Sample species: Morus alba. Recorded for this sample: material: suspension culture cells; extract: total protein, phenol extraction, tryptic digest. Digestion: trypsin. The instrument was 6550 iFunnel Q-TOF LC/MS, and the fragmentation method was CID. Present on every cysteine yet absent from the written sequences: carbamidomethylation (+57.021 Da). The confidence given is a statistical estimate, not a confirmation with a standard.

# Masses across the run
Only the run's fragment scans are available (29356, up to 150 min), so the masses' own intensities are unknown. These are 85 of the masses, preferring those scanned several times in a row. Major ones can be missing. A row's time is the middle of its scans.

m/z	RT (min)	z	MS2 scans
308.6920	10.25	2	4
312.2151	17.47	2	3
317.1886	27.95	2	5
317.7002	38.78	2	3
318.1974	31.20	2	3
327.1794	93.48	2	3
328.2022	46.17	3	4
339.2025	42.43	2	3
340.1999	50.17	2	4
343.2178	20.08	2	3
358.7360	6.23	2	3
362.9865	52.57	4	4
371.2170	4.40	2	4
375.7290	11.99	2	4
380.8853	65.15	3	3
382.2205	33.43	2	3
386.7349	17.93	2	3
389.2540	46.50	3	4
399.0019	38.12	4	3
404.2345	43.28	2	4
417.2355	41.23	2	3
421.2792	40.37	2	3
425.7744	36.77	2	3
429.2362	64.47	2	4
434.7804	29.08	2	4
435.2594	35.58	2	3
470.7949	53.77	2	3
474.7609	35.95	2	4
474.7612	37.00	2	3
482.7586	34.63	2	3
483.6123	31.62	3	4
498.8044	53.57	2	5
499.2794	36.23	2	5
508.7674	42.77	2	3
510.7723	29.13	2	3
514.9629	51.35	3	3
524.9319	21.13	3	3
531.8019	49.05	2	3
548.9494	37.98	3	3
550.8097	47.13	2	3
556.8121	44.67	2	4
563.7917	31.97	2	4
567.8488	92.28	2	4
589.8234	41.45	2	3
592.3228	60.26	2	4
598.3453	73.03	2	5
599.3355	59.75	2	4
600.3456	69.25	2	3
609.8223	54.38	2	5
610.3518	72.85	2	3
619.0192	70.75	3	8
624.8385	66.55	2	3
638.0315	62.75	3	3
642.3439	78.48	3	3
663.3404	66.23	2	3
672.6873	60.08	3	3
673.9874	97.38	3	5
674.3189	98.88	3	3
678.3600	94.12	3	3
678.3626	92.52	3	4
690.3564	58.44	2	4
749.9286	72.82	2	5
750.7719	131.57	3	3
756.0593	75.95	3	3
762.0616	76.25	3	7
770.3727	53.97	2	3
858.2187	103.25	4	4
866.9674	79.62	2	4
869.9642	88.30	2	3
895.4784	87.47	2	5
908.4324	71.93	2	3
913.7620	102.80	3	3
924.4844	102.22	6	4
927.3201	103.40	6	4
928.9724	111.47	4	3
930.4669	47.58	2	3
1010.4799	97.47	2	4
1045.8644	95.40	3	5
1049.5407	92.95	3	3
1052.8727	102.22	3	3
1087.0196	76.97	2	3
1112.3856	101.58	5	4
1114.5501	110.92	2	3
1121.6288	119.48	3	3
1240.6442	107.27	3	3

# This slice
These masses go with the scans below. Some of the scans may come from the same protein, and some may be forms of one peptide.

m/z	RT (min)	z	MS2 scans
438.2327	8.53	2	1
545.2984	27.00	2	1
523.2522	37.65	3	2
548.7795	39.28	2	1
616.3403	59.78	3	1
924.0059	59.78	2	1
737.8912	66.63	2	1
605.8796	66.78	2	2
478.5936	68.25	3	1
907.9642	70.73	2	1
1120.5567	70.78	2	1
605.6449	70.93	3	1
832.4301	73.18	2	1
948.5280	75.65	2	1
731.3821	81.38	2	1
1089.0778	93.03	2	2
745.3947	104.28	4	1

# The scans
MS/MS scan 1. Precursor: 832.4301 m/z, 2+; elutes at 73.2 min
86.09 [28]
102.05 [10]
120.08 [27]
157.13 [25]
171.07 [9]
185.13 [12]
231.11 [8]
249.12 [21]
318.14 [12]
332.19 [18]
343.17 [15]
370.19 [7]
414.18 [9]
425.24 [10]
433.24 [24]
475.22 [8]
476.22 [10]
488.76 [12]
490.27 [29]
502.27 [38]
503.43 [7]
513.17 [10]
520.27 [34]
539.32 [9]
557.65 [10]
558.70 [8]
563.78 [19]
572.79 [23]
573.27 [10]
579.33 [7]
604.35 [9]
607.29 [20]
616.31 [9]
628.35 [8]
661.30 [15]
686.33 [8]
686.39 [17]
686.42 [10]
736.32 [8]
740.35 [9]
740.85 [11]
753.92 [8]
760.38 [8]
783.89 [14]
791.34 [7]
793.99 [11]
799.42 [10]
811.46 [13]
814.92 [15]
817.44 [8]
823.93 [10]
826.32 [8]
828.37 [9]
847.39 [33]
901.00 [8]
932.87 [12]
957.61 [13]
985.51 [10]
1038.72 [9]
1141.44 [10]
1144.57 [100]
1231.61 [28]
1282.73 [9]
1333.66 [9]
Best match: ALFTSPSISVWDQGR
Conf.: 99%
From: glucan endo-1,3-beta-D-glucosidase (V5XWU1, Morus alba)
Annotated peaks:
86.09	immonium L/I
120.08	immonium F
157.13	a2
185.13	b2
332.19	b3
343.17	y3-NH3
433.24	b4
475.22	y4
502.27	b5-H2O
520.27	b5
563.78	y10-H2O²⁺
572.79	y10²⁺
607.29	y11-H2O²⁺
616.31	y11²⁺
661.30	y5
686.33	b7-H2O
740.35	y13²⁺
740.85	y13²⁺ 13C
760.38	y6
799.42	b8-H2O
817.44	b8
847.39	y7
985.51	b10-H2O
1144.57	y10
1231.61	y11

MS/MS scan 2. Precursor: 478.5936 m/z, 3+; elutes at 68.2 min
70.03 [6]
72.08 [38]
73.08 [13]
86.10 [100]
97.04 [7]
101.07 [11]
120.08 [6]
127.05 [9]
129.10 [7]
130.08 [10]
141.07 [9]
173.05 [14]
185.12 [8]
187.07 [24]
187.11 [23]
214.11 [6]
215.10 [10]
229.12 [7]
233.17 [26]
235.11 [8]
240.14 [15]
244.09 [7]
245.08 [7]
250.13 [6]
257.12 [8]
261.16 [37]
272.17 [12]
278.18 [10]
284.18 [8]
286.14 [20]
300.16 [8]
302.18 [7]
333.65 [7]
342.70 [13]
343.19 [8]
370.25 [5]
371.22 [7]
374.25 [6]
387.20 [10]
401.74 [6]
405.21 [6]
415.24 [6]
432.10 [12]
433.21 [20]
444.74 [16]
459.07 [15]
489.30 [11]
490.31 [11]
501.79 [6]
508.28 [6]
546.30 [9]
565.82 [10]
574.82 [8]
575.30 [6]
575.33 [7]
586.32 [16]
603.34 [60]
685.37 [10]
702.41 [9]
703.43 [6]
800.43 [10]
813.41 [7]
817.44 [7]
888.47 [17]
Best match: GDLFLADVNTQLK
Conf.: 99%
From: Mitochondrial outer membrane protein porin of 34 kDa (L484_001516, W9QZM5, Morus notabilis)
Annotated peaks:
72.08	immonium V
86.10	immonium L/I
120.08	immonium F
130.08	y1-NH3
173.05	b2
187.07	internal AD
229.12	internal DL
233.17	internal LF-CO
261.16	internal LF
286.14	b3
302.18	y5²⁺
342.70	y6-H2O²⁺
343.19	y6-NH3²⁺
371.22	y3-NH3
433.21	b4
444.74	y8²⁺
489.30	y4
546.30	b5
565.82	y10-H2O²⁺
574.82	y10²⁺
586.32	y5-NH3
603.34	y5
702.41	y6
813.41	b8-H2O
817.44	y7
888.47	y8

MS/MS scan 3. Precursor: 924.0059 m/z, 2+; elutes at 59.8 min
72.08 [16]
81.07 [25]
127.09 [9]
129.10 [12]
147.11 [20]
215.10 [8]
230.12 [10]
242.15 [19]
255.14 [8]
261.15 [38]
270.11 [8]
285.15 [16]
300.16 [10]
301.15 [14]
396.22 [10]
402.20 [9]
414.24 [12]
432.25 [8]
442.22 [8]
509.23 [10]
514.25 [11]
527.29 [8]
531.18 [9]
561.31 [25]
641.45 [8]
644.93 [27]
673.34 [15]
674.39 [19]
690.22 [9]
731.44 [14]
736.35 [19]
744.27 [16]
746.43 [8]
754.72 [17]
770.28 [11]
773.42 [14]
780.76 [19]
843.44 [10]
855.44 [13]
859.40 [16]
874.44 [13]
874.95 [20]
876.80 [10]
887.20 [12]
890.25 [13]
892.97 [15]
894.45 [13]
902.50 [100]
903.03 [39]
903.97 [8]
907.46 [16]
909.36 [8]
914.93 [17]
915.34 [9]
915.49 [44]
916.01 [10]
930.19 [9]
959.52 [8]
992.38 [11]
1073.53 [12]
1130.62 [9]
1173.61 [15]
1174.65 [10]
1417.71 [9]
Best match: KGDLFLADVNTQLK(+43.01)NK
Conf.: 90%
From: Mitochondrial outer membrane protein porin of 34 kDa (L484_001516, W9QZM5, Morus notabilis)
Annotated peaks:
72.08	immonium V
129.10	y1-H2O
147.11	y1
261.15	y2
300.16	internal LAD
301.15	b3
414.24	b4
432.25	y3
527.29	internal QLK(+43.01)N
561.31	b5
674.39	b6
915.49	parent-NH3²⁺
959.52	b9
1173.61	y10

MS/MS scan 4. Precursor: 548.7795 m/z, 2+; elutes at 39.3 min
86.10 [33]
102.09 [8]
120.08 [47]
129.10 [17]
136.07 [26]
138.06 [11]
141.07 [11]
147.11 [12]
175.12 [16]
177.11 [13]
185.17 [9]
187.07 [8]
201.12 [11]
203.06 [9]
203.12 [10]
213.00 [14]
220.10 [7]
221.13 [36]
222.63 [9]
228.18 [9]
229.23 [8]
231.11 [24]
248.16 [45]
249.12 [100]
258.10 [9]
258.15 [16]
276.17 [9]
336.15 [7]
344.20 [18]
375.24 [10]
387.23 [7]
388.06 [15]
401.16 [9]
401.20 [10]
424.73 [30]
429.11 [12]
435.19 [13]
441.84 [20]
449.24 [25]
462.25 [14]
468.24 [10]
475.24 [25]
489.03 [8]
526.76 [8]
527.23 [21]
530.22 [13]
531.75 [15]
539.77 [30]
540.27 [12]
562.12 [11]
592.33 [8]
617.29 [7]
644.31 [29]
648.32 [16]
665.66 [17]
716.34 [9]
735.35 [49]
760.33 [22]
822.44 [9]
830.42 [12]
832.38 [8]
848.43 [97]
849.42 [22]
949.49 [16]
Best match: FTLSGEVDTK
Conf.: 99%
From: Mitochondrial outer membrane protein porin of 34 kDa (L484_001516, W9QZM5, Morus notabilis)
Annotated peaks:
86.10	immonium L/I
120.08	immonium F
129.10	y1-H2O
147.11	y1
187.07	internal GE
221.13	a2
231.11	b2-H2O
248.16	y2
249.12	b2
344.20	b3-H2O
424.73	y8²⁺
449.24	b4
475.24	y9²⁺
539.77	parent-H2O²⁺
540.27	parent-NH3²⁺
617.29	b6-H2O
648.32	y6
735.35	y7
830.42	y8-H2O
848.43	y8
949.49	y9

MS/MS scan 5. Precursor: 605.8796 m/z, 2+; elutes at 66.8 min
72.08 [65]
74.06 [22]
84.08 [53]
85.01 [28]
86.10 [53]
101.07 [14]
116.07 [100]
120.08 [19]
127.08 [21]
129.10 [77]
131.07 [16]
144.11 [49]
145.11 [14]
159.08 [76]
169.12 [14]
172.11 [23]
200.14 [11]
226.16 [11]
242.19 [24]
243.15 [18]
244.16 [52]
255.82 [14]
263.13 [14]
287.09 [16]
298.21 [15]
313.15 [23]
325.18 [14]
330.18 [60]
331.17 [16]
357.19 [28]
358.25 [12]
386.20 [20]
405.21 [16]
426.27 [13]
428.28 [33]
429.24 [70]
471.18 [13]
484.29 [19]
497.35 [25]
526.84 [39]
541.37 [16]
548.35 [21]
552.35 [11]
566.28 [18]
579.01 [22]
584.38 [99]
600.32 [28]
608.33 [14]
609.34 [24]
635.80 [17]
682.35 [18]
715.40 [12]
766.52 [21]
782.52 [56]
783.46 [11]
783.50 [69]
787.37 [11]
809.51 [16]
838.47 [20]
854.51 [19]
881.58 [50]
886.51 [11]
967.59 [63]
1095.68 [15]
Best match: SAK(+43.01)VGLALALKP
Conf.: 75%
Also possible: (+43.01)-SAKVGLALALKP (15%)
Same sequence; the site is what is uncertain.
From: Mitochondrial outer membrane protein porin of 34 kDa (L484_001516, W9QZM5, Morus notabilis)
Annotated peaks under the best match:
72.08	immonium V
84.08	immonium K-NH3
86.10	immonium L/I
116.07	y1
159.08	b2
226.16	y2-H2O
242.19	internal LK
243.15	internal AK(+43.01)
244.16	y2
298.21	internal LAL
313.15	b3-NH3
330.18	b3
428.28	y4
429.24	b4
526.84	y10²⁺
541.37	y5
548.35	b11²⁺
782.52	y8
783.46	b8
854.51	b9
881.58	y9
967.59	b10
1095.68	b11

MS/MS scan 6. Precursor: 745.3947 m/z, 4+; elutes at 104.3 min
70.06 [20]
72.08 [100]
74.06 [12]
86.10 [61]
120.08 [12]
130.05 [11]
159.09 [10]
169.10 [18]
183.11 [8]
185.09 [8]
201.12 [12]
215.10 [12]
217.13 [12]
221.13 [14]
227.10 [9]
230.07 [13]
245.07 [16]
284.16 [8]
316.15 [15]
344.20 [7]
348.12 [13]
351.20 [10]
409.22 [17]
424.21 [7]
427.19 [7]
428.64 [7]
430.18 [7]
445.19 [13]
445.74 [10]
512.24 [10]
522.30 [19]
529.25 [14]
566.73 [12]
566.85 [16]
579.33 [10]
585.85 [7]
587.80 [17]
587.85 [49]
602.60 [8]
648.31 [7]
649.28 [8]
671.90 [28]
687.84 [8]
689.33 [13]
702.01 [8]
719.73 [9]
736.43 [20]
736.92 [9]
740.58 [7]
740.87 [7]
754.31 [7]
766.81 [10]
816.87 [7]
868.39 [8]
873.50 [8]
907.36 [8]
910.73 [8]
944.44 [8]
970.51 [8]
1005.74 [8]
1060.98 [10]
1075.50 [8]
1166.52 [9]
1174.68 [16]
Best match: VDTNSNLFTTVTVDEPAPGLK(+43.01)TILSFR
Conf.: 40%
From: Mitochondrial outer membrane protein porin of 34 kDa (L484_001516, W9QZM5, Morus notabilis), if the peptide is right
Annotated peaks:
70.06	immonium P
72.08	immonium V
74.06	immonium T
86.10	immonium L/I
120.08	immonium F
169.10	internal PA
183.11	internal TV-H2O
201.12	internal TV
215.10	b2
316.15	b3
409.22	y3
522.30	y4
579.33	y10-NH3²⁺
587.85	y10²⁺
671.90	y12²⁺
736.43	y6
1075.50	b10-H2O
1174.68	y10

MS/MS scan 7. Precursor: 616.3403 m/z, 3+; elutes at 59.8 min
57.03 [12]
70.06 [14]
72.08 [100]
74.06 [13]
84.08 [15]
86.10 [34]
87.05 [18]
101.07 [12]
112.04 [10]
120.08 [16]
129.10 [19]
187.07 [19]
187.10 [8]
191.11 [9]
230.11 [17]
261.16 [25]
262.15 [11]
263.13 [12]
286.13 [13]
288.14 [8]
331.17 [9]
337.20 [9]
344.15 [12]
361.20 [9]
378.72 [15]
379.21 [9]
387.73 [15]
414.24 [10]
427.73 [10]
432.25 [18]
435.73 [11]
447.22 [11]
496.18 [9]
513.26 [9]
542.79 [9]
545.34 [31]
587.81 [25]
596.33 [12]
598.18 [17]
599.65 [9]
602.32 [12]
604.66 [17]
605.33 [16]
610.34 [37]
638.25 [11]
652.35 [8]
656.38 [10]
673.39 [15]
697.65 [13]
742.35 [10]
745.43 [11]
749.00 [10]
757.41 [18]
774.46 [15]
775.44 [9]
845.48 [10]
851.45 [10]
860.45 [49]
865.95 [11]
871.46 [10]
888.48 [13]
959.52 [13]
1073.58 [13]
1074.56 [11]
The same neutral mass as scan 3, at another charge and at about the same time. Recurring here: scan 3's b4, b9, y2 and y3.
Best match: KGDLFLADVNTQLK(+43.01)NK
Conf.: 90%
From: Mitochondrial outer membrane protein porin of 34 kDa (L484_001516, W9QZM5, Morus notabilis)
Annotated peaks:
72.08	immonium V
74.06	y1²⁺
86.10	immonium L/I
87.05	immonium N
120.08	immonium F
187.07	internal AD
230.11	internal TQ
261.16	y2
337.20	y5²⁺
378.72	y6-H2O²⁺
379.21	y6-NH3²⁺
387.73	y6²⁺
414.24	b4
432.25	y3
542.79	y9-H2O²⁺
545.34	y4
587.81	b11²⁺
610.34	parent-H2O³⁺
656.38	b6-H2O
673.39	y5
745.43	b7
757.41	y6-NH3
774.46	y6
851.45	y15-NH3²⁺
860.45	b8
871.46	y7-NH3
888.48	y7
959.52	b9
1073.58	b10

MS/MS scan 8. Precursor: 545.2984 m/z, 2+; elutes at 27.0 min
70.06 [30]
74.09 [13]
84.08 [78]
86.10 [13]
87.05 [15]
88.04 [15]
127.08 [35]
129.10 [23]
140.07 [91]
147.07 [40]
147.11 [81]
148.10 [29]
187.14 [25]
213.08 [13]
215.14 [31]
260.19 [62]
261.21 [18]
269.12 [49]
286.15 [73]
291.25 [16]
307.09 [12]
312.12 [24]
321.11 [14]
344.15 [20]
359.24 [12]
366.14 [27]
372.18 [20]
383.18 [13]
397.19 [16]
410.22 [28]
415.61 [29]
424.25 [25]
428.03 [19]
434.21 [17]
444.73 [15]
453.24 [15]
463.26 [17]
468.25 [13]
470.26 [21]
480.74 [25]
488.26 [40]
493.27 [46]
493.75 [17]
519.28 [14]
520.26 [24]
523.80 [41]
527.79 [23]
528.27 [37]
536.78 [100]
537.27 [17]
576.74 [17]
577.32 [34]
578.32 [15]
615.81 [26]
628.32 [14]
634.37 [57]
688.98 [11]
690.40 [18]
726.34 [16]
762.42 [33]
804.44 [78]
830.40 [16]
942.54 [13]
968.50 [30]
Best match: NK(+43.01)NITTDIK
Conf.: 85%
Also possible: (+43.01)-NKNITTDIK (5%)
Same sequence; the site is what is uncertain.
From: Mitochondrial outer membrane protein porin of 34 kDa (L484_001516, W9QZM5, Morus notabilis)
Annotated peaks under the best match:
84.08	immonium K-NH3
86.10	immonium L/I
88.04	immonium D
147.11	y1
260.19	y2
269.12	b2-NH3
286.15	b2
536.78	parent-NH3²⁺
577.32	y5
690.40	y6
804.44	y7
830.40	b7

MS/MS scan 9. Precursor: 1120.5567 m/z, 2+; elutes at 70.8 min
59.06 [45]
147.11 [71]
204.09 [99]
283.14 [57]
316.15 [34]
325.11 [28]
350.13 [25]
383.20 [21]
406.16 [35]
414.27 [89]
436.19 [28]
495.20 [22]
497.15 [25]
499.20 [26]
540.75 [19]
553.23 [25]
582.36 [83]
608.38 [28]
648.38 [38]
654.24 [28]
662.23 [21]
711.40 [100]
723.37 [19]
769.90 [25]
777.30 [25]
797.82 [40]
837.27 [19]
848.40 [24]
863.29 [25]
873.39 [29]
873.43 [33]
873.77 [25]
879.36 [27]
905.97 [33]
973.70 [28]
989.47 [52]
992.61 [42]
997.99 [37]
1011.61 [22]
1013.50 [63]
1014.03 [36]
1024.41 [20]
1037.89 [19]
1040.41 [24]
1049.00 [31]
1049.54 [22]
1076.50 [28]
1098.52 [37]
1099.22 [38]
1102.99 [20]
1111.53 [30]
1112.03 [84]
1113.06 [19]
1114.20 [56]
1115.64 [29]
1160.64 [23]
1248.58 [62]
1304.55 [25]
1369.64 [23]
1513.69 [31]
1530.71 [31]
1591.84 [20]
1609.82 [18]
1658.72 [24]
Best match: VDTNSNLFTTVTVDEPAPGLK, carrying a sodium ion in place of a proton (+21.982 Da) at an undetermined site
Conf.: 40%
From: Mitochondrial outer membrane protein porin of 34 kDa (L484_001516, W9QZM5, Morus notabilis), if the peptide is right
Annotated peaks:
147.11	y1
316.15	b3
414.27	y4
499.20	b5-H2O
582.36	y6
711.40	y7
848.40	y8
873.39	b8-H2O
905.97	y17²⁺
1013.50	y19²⁺
1076.50	b10-NH3
1111.53	parent-H2O²⁺
1112.03	parent-NH3²⁺
1591.84	y15-H2O
1609.82	y15
1658.72	b15

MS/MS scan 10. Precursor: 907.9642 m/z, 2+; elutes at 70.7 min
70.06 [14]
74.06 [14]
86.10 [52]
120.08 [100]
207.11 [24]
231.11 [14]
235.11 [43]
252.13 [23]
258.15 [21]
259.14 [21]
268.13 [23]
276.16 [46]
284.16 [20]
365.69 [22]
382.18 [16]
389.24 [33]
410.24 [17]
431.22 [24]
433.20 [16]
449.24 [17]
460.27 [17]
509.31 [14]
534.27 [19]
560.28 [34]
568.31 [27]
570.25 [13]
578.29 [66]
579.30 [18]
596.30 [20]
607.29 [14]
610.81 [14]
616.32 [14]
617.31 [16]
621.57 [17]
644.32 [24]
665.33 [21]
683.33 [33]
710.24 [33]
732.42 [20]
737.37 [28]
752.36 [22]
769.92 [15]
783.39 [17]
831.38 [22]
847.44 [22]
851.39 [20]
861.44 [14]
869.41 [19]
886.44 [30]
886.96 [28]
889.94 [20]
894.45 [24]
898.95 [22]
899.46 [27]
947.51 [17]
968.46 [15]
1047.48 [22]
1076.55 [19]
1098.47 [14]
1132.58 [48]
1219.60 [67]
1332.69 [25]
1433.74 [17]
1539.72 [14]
Best match: SFFTLSGEVDTK(+43.01)AIEK
Conf.: 90%
From: Mitochondrial outer membrane protein porin of 34 kDa (L484_001516, W9QZM5, Morus notabilis)
Annotated peaks:
86.10	immonium L/I
120.08	immonium F
207.11	a2
235.11	b2
258.15	y2-H2O
276.16	y2
382.18	b3
389.24	y3
460.27	y4
568.31	a5
578.29	b5-H2O
596.30	b5
665.33	b6-H2O
683.33	b6
732.42	y6
847.44	y7
851.39	b8-H2O
869.41	b8
898.95	parent-H2O²⁺
899.46	parent-NH3²⁺
968.46	b9
1132.58	y10
1219.60	y11
1332.69	y12
1433.74	y13

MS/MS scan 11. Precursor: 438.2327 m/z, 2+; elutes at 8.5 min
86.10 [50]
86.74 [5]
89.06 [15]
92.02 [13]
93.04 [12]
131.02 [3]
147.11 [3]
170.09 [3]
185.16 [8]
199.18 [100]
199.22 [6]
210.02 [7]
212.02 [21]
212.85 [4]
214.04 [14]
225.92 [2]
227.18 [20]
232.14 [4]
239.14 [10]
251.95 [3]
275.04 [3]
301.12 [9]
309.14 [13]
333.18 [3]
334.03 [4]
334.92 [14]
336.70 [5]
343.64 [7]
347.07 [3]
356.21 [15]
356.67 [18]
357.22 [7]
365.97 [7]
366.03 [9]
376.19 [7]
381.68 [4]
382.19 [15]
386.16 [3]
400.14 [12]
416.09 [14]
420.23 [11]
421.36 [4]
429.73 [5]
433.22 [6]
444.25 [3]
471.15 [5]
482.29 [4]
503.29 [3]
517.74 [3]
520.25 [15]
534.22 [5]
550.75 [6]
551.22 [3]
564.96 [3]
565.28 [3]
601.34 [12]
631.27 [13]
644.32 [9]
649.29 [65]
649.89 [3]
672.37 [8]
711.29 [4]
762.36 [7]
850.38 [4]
Best match: LIESGSGGR
Conf.: 95%
From: Protein TolB (L484_013388, W9R9L9, Morus notabilis)
Annotated peaks:
86.10	immonium L/I
199.18	a2
227.18	b2
232.14	y2
356.21	b3
376.19	y4
381.68	y8²⁺
429.73	parent-NH3²⁺
433.22	y5
520.25	y6
631.27	y7-H2O
644.32	b7
649.29	y7
762.36	y8

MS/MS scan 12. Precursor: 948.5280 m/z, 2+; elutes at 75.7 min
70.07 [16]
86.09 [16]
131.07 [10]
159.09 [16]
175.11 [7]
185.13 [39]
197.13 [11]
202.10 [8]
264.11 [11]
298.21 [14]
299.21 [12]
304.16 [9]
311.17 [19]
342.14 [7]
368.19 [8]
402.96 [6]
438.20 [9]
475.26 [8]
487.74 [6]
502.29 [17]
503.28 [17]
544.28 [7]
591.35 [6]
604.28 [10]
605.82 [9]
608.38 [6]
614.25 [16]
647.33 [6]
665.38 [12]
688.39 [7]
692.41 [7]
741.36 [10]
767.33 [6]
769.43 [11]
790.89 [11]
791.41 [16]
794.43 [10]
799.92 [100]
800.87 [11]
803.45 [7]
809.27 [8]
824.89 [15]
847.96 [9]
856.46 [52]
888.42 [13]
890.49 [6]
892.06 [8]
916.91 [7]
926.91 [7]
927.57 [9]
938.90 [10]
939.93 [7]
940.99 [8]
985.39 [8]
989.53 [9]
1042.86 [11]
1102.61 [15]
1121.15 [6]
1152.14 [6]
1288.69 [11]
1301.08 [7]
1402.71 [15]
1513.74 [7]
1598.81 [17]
Best match: AILPVNGEISVDSVVVER
Conf.: 99%
From: Protein TolB (L484_013388, W9R9L9, Morus notabilis)
Annotated peaks:
70.07	immonium P
86.09	immonium L/I
185.13	b2
197.13	internal PV
298.21	b3
304.16	y2
368.19	internal PVNG
502.29	y4
591.35	b6-NH3
608.38	b6
688.39	y6
791.41	y15-NH3²⁺
794.43	b8
799.92	y15²⁺
847.96	y16-NH3²⁺
856.46	y16²⁺
890.49	b9-NH3
989.53	y9
1102.61	y10
1288.69	y12
1402.71	y13
1598.81	y15

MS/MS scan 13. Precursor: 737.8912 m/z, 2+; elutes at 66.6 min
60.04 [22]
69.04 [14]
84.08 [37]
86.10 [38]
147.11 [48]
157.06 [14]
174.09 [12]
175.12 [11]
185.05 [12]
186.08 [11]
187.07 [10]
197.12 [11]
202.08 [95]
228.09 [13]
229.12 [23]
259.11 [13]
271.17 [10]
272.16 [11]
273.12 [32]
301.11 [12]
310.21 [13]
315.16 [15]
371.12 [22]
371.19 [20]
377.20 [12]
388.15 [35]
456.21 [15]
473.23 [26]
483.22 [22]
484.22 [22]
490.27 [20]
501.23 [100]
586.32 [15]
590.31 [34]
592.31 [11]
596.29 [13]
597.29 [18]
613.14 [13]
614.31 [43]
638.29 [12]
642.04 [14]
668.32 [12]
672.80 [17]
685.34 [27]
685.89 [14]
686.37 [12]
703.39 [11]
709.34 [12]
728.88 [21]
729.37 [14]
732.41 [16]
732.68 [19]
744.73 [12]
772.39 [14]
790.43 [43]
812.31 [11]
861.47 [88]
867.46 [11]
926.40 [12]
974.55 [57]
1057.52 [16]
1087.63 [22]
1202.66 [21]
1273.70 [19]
Best match: SNADLIASLTLNDK
Conf.: 99%
From: Mitochondrial outer membrane protein porin of 34 kDa (L484_001516, W9QZM5, Morus notabilis)
Annotated peaks:
60.04	a1
84.08	immonium K-NH3
86.10	immonium L/I
174.09	a2
185.05	b2-NH3
186.08	internal NA
187.07	internal AD
202.08	b2
229.12	internal DL
273.12	b3
371.12	b4-NH3
388.15	b4
473.23	a5
483.22	b5-H2O
501.23	b5
590.31	y5
597.29	b6-NH3
614.31	b6
668.32	b7-NH3
685.34	b7
686.37	y6-NH3
703.39	y6
728.88	parent-H2O²⁺
729.37	parent-NH3²⁺
772.39	b8
790.43	y7
861.47	y8
867.46	b9-H2O
974.55	y9
1087.63	y10
1202.66	y11
1273.70	y12

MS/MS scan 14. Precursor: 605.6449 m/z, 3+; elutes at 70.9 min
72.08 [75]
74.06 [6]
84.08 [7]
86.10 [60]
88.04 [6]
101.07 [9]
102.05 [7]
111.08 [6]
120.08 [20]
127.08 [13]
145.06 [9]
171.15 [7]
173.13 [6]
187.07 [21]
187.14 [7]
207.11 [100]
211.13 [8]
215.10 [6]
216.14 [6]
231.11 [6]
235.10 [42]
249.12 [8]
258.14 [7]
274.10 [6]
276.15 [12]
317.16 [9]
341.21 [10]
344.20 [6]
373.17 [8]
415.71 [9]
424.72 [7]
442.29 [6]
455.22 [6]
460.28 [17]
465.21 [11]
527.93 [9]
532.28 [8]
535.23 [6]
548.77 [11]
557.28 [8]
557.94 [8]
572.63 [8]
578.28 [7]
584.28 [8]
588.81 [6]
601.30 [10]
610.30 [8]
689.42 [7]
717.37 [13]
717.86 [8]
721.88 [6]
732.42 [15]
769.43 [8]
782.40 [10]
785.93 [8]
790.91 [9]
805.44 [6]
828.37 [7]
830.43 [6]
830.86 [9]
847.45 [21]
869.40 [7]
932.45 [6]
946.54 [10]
Same neutral mass as scan 10, in a different charge state and at about the same time. Recurring here: that scan's b2, b8, y2, y4, y6 and y7.
Best match: SFFTLSGEVDTK(+43.01)AIEK
Conf.: 80%
From: Mitochondrial outer membrane protein porin of 34 kDa (L484_001516, W9QZM5, Morus notabilis), if the peptide is right
Annotated peaks:
72.08	immonium V
84.08	immonium K-NH3
86.10	immonium L/I
88.04	immonium D
102.05	immonium E
120.08	immonium F
145.06	internal SG
187.07	internal GE
207.11	a2
235.10	b2
258.14	y2-H2O
274.10	internal SGE
276.15	y2
373.17	internal SGEV
415.71	y7-NH3²⁺
460.28	y4
465.21	b4-H2O
601.30	y11-H2O²⁺
610.30	y11²⁺
717.37	y13²⁺
732.42	y6
782.40	y14-NH3²⁺
790.91	y14²⁺
830.43	y7-NH3
847.45	y7
869.40	b8
946.54	y8

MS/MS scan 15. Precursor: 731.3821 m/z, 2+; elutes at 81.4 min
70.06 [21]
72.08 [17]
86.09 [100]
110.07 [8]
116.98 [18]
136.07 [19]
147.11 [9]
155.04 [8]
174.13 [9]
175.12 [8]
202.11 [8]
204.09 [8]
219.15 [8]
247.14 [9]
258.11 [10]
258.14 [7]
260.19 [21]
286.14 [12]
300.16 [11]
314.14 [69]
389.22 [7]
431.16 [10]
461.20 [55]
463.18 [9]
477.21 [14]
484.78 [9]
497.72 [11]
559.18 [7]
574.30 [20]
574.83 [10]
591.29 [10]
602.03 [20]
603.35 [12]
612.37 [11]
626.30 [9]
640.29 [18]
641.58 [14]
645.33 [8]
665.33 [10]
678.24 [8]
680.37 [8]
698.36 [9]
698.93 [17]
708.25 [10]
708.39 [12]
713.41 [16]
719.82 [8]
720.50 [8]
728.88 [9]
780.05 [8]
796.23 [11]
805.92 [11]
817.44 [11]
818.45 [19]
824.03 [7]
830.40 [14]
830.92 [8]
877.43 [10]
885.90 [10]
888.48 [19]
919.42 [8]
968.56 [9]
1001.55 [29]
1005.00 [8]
Against scan 2, this peptide measures about 27.99 Da heavier. Shared peaks include scan 2's y5, y7, y8 and y10²⁺. Shifted by that mass: scan 2's b3 to 314.14, b4 to 461.20, b5 to 574.30.
Best match: (+27.99)-GDLFLADVNTQLK
Conf.: 90%
From: Mitochondrial outer membrane protein porin of 34 kDa (L484_001516, W9QZM5, Morus notabilis)
Annotated peaks:
72.08	immonium V
86.09	immonium L/I
147.11	y1
260.19	y2
286.14	a3
314.14	b3
461.20	b4
574.30	b5
574.83	y10²⁺
603.35	y5
645.33	b6
680.37	y12-NH3²⁺
817.44	y7
888.48	y8
1001.55	y9

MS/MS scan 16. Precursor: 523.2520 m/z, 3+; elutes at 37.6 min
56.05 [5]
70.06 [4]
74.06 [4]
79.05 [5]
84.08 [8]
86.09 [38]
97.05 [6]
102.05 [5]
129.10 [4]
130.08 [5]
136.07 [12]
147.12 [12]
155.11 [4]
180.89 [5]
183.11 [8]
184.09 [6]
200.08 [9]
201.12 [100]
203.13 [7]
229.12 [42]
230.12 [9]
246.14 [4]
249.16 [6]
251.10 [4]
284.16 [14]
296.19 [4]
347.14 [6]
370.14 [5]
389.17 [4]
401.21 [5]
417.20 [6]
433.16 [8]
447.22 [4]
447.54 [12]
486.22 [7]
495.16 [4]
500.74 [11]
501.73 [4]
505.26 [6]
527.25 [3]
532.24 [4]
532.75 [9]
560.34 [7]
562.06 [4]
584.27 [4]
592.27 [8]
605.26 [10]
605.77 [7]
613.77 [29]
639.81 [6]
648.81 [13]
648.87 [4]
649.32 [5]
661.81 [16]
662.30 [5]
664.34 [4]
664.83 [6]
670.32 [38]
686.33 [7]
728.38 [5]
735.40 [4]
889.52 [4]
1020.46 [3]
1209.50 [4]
Best match: DLLYK(+43.01)DYQSDHK
Conf.: 85%
From: Mitochondrial outer membrane protein porin of 34 kDa (L484_001516, W9QZM5, Morus notabilis)
Annotated peaks:
74.06	y1²⁺
84.08	immonium K-NH3
86.09	immonium L/I
129.10	y1-H2O
130.08	y1-NH3
136.07	immonium Y
201.12	a2
229.12	b2
284.16	y2
389.17	y6²⁺
486.22	y4
505.26	b4
532.24	y8²⁺
532.75	b8-H2O²⁺
605.26	y9-NH3²⁺
613.77	y9²⁺
661.81	y10-NH3²⁺
670.32	y10²⁺
1209.50	y9-NH3

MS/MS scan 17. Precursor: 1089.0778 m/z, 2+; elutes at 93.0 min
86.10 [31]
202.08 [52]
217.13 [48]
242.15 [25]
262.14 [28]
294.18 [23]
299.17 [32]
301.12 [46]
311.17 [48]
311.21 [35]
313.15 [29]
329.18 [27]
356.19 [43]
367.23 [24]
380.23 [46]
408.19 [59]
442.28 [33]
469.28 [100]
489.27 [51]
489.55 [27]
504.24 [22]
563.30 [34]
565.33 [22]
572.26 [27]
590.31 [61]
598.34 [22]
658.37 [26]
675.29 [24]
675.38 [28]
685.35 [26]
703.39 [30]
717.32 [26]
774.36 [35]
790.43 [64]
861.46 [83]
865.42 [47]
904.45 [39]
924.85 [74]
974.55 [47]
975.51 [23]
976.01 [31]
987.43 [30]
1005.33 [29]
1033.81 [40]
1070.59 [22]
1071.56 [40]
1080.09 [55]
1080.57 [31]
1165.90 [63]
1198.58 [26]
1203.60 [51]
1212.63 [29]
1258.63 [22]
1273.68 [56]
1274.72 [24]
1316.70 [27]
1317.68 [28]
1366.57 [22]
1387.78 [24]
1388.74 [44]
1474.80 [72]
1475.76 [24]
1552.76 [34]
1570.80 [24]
Compared with scan 13, the neutral mass is about 702.37 Da heavier. The peaks in common include scan 13's y5, y6, y7, y8, y9 and y12. Shifted by that mass: that scan's b2 to 904.45 (b9 here), b3 to 975.51 (b10 here), b5 to 1203.60 (b12 here), b6 to 1316.70 (b13 here).
Best match: LNAGLSFSNADLIASLTLNDK
Conf.: 99%
From: Mitochondrial outer membrane protein porin of 34 kDa (L484_001516, W9QZM5, Morus notabilis)
Annotated peaks:
86.10	immonium L/I
242.15	internal AGL
262.14	y2
299.17	b3
301.12	internal NAD
329.18	internal TLN
356.19	b4
469.28	b5
489.27	y4
590.31	y5
703.39	y6
790.43	y7
861.46	y8
904.45	b9
974.55	y9
975.51	b10
1080.09	parent-H2O²⁺
1080.57	parent-NH3²⁺
1203.60	b12
1273.68	y12
1316.70	b13
1474.80	y14
1570.80	b16-NH3

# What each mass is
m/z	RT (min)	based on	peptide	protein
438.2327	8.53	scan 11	LIESGSGGR	Protein TolB (W9R9L9)
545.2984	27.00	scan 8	NK(+43.01)NITTDIK (site uncertain)	Mitochondrial outer membrane protein porin of 34 kDa (W9QZM5)
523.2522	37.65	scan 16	DLLYK(+43.01)DYQSDHK	Mitochondrial outer membrane protein porin of 34 kDa (W9QZM5)
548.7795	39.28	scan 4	FTLSGEVDTK	Mitochondrial outer membrane protein porin of 34 kDa (W9QZM5)
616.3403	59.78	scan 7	KGDLFLADVNTQLK(+43.01)NK	Mitochondrial outer membrane protein porin of 34 kDa (W9QZM5)
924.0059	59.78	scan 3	KGDLFLADVNTQLK(+43.01)NK	Mitochondrial outer membrane protein porin of 34 kDa (W9QZM5)
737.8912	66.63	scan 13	SNADLIASLTLNDK	Mitochondrial outer membrane protein porin of 34 kDa (W9QZM5)
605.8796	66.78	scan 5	SAK(+43.01)VGLALALKP (site uncertain)	Mitochondrial outer membrane protein porin of 34 kDa (W9QZM5)
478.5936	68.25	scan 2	GDLFLADVNTQLK	Mitochondrial outer membrane protein porin of 34 kDa (W9QZM5)
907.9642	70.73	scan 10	SFFTLSGEVDTK(+43.01)AIEK	Mitochondrial outer membrane protein porin of 34 kDa (W9QZM5)
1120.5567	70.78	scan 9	VDTNSNLFTTVTVDEPAPGLK plus a sodium ion in place of a proton (+21.982 Da), site not determined (only a guess)	Mitochondrial outer membrane protein porin of 34 kDa (W9QZM5), if the peptide is right
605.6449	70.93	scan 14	SFFTLSGEVDTK(+43.01)AIEK (uncertain)	Mitochondrial outer membrane protein porin of 34 kDa (W9QZM5), if the peptide is right
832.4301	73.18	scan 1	ALFTSPSISVWDQGR	glucan endo-1,3-beta-D-glucosidase (V5XWU1)
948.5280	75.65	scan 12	AILPVNGEISVDSVVVER	Protein TolB (W9R9L9)
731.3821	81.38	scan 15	(+27.99)-GDLFLADVNTQLK	Mitochondrial outer membrane protein porin of 34 kDa (W9QZM5)
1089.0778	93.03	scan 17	LNAGLSFSNADLIASLTLNDK	Mitochondrial outer membrane protein porin of 34 kDa (W9QZM5)
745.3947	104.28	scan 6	VDTNSNLFTTVTVDEPAPGLK(+43.01)TILSFR (only a guess)	Mitochondrial outer membrane protein porin of 34 kDa (W9QZM5), if the peptide is right

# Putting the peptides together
- Scans 2, 3, 4, 5, 7, 8, 10, 13, 15, 16 and 17: 9 peptides of Mitochondrial outer membrane protein porin of 34 kDa (L484_001516, W9QZM5, Morus notabilis). These scans cover residues 17-28, 48-70, 158-178 and 249-276 of its 276 residues. Scans 6, 9 and 14 may belong here too.
- Scans 11 and 12: 2 peptides of Protein TolB (L484_013388, W9R9L9, Morus notabilis). These scans cover residues 291-308 and 607-615 of its 732 residues.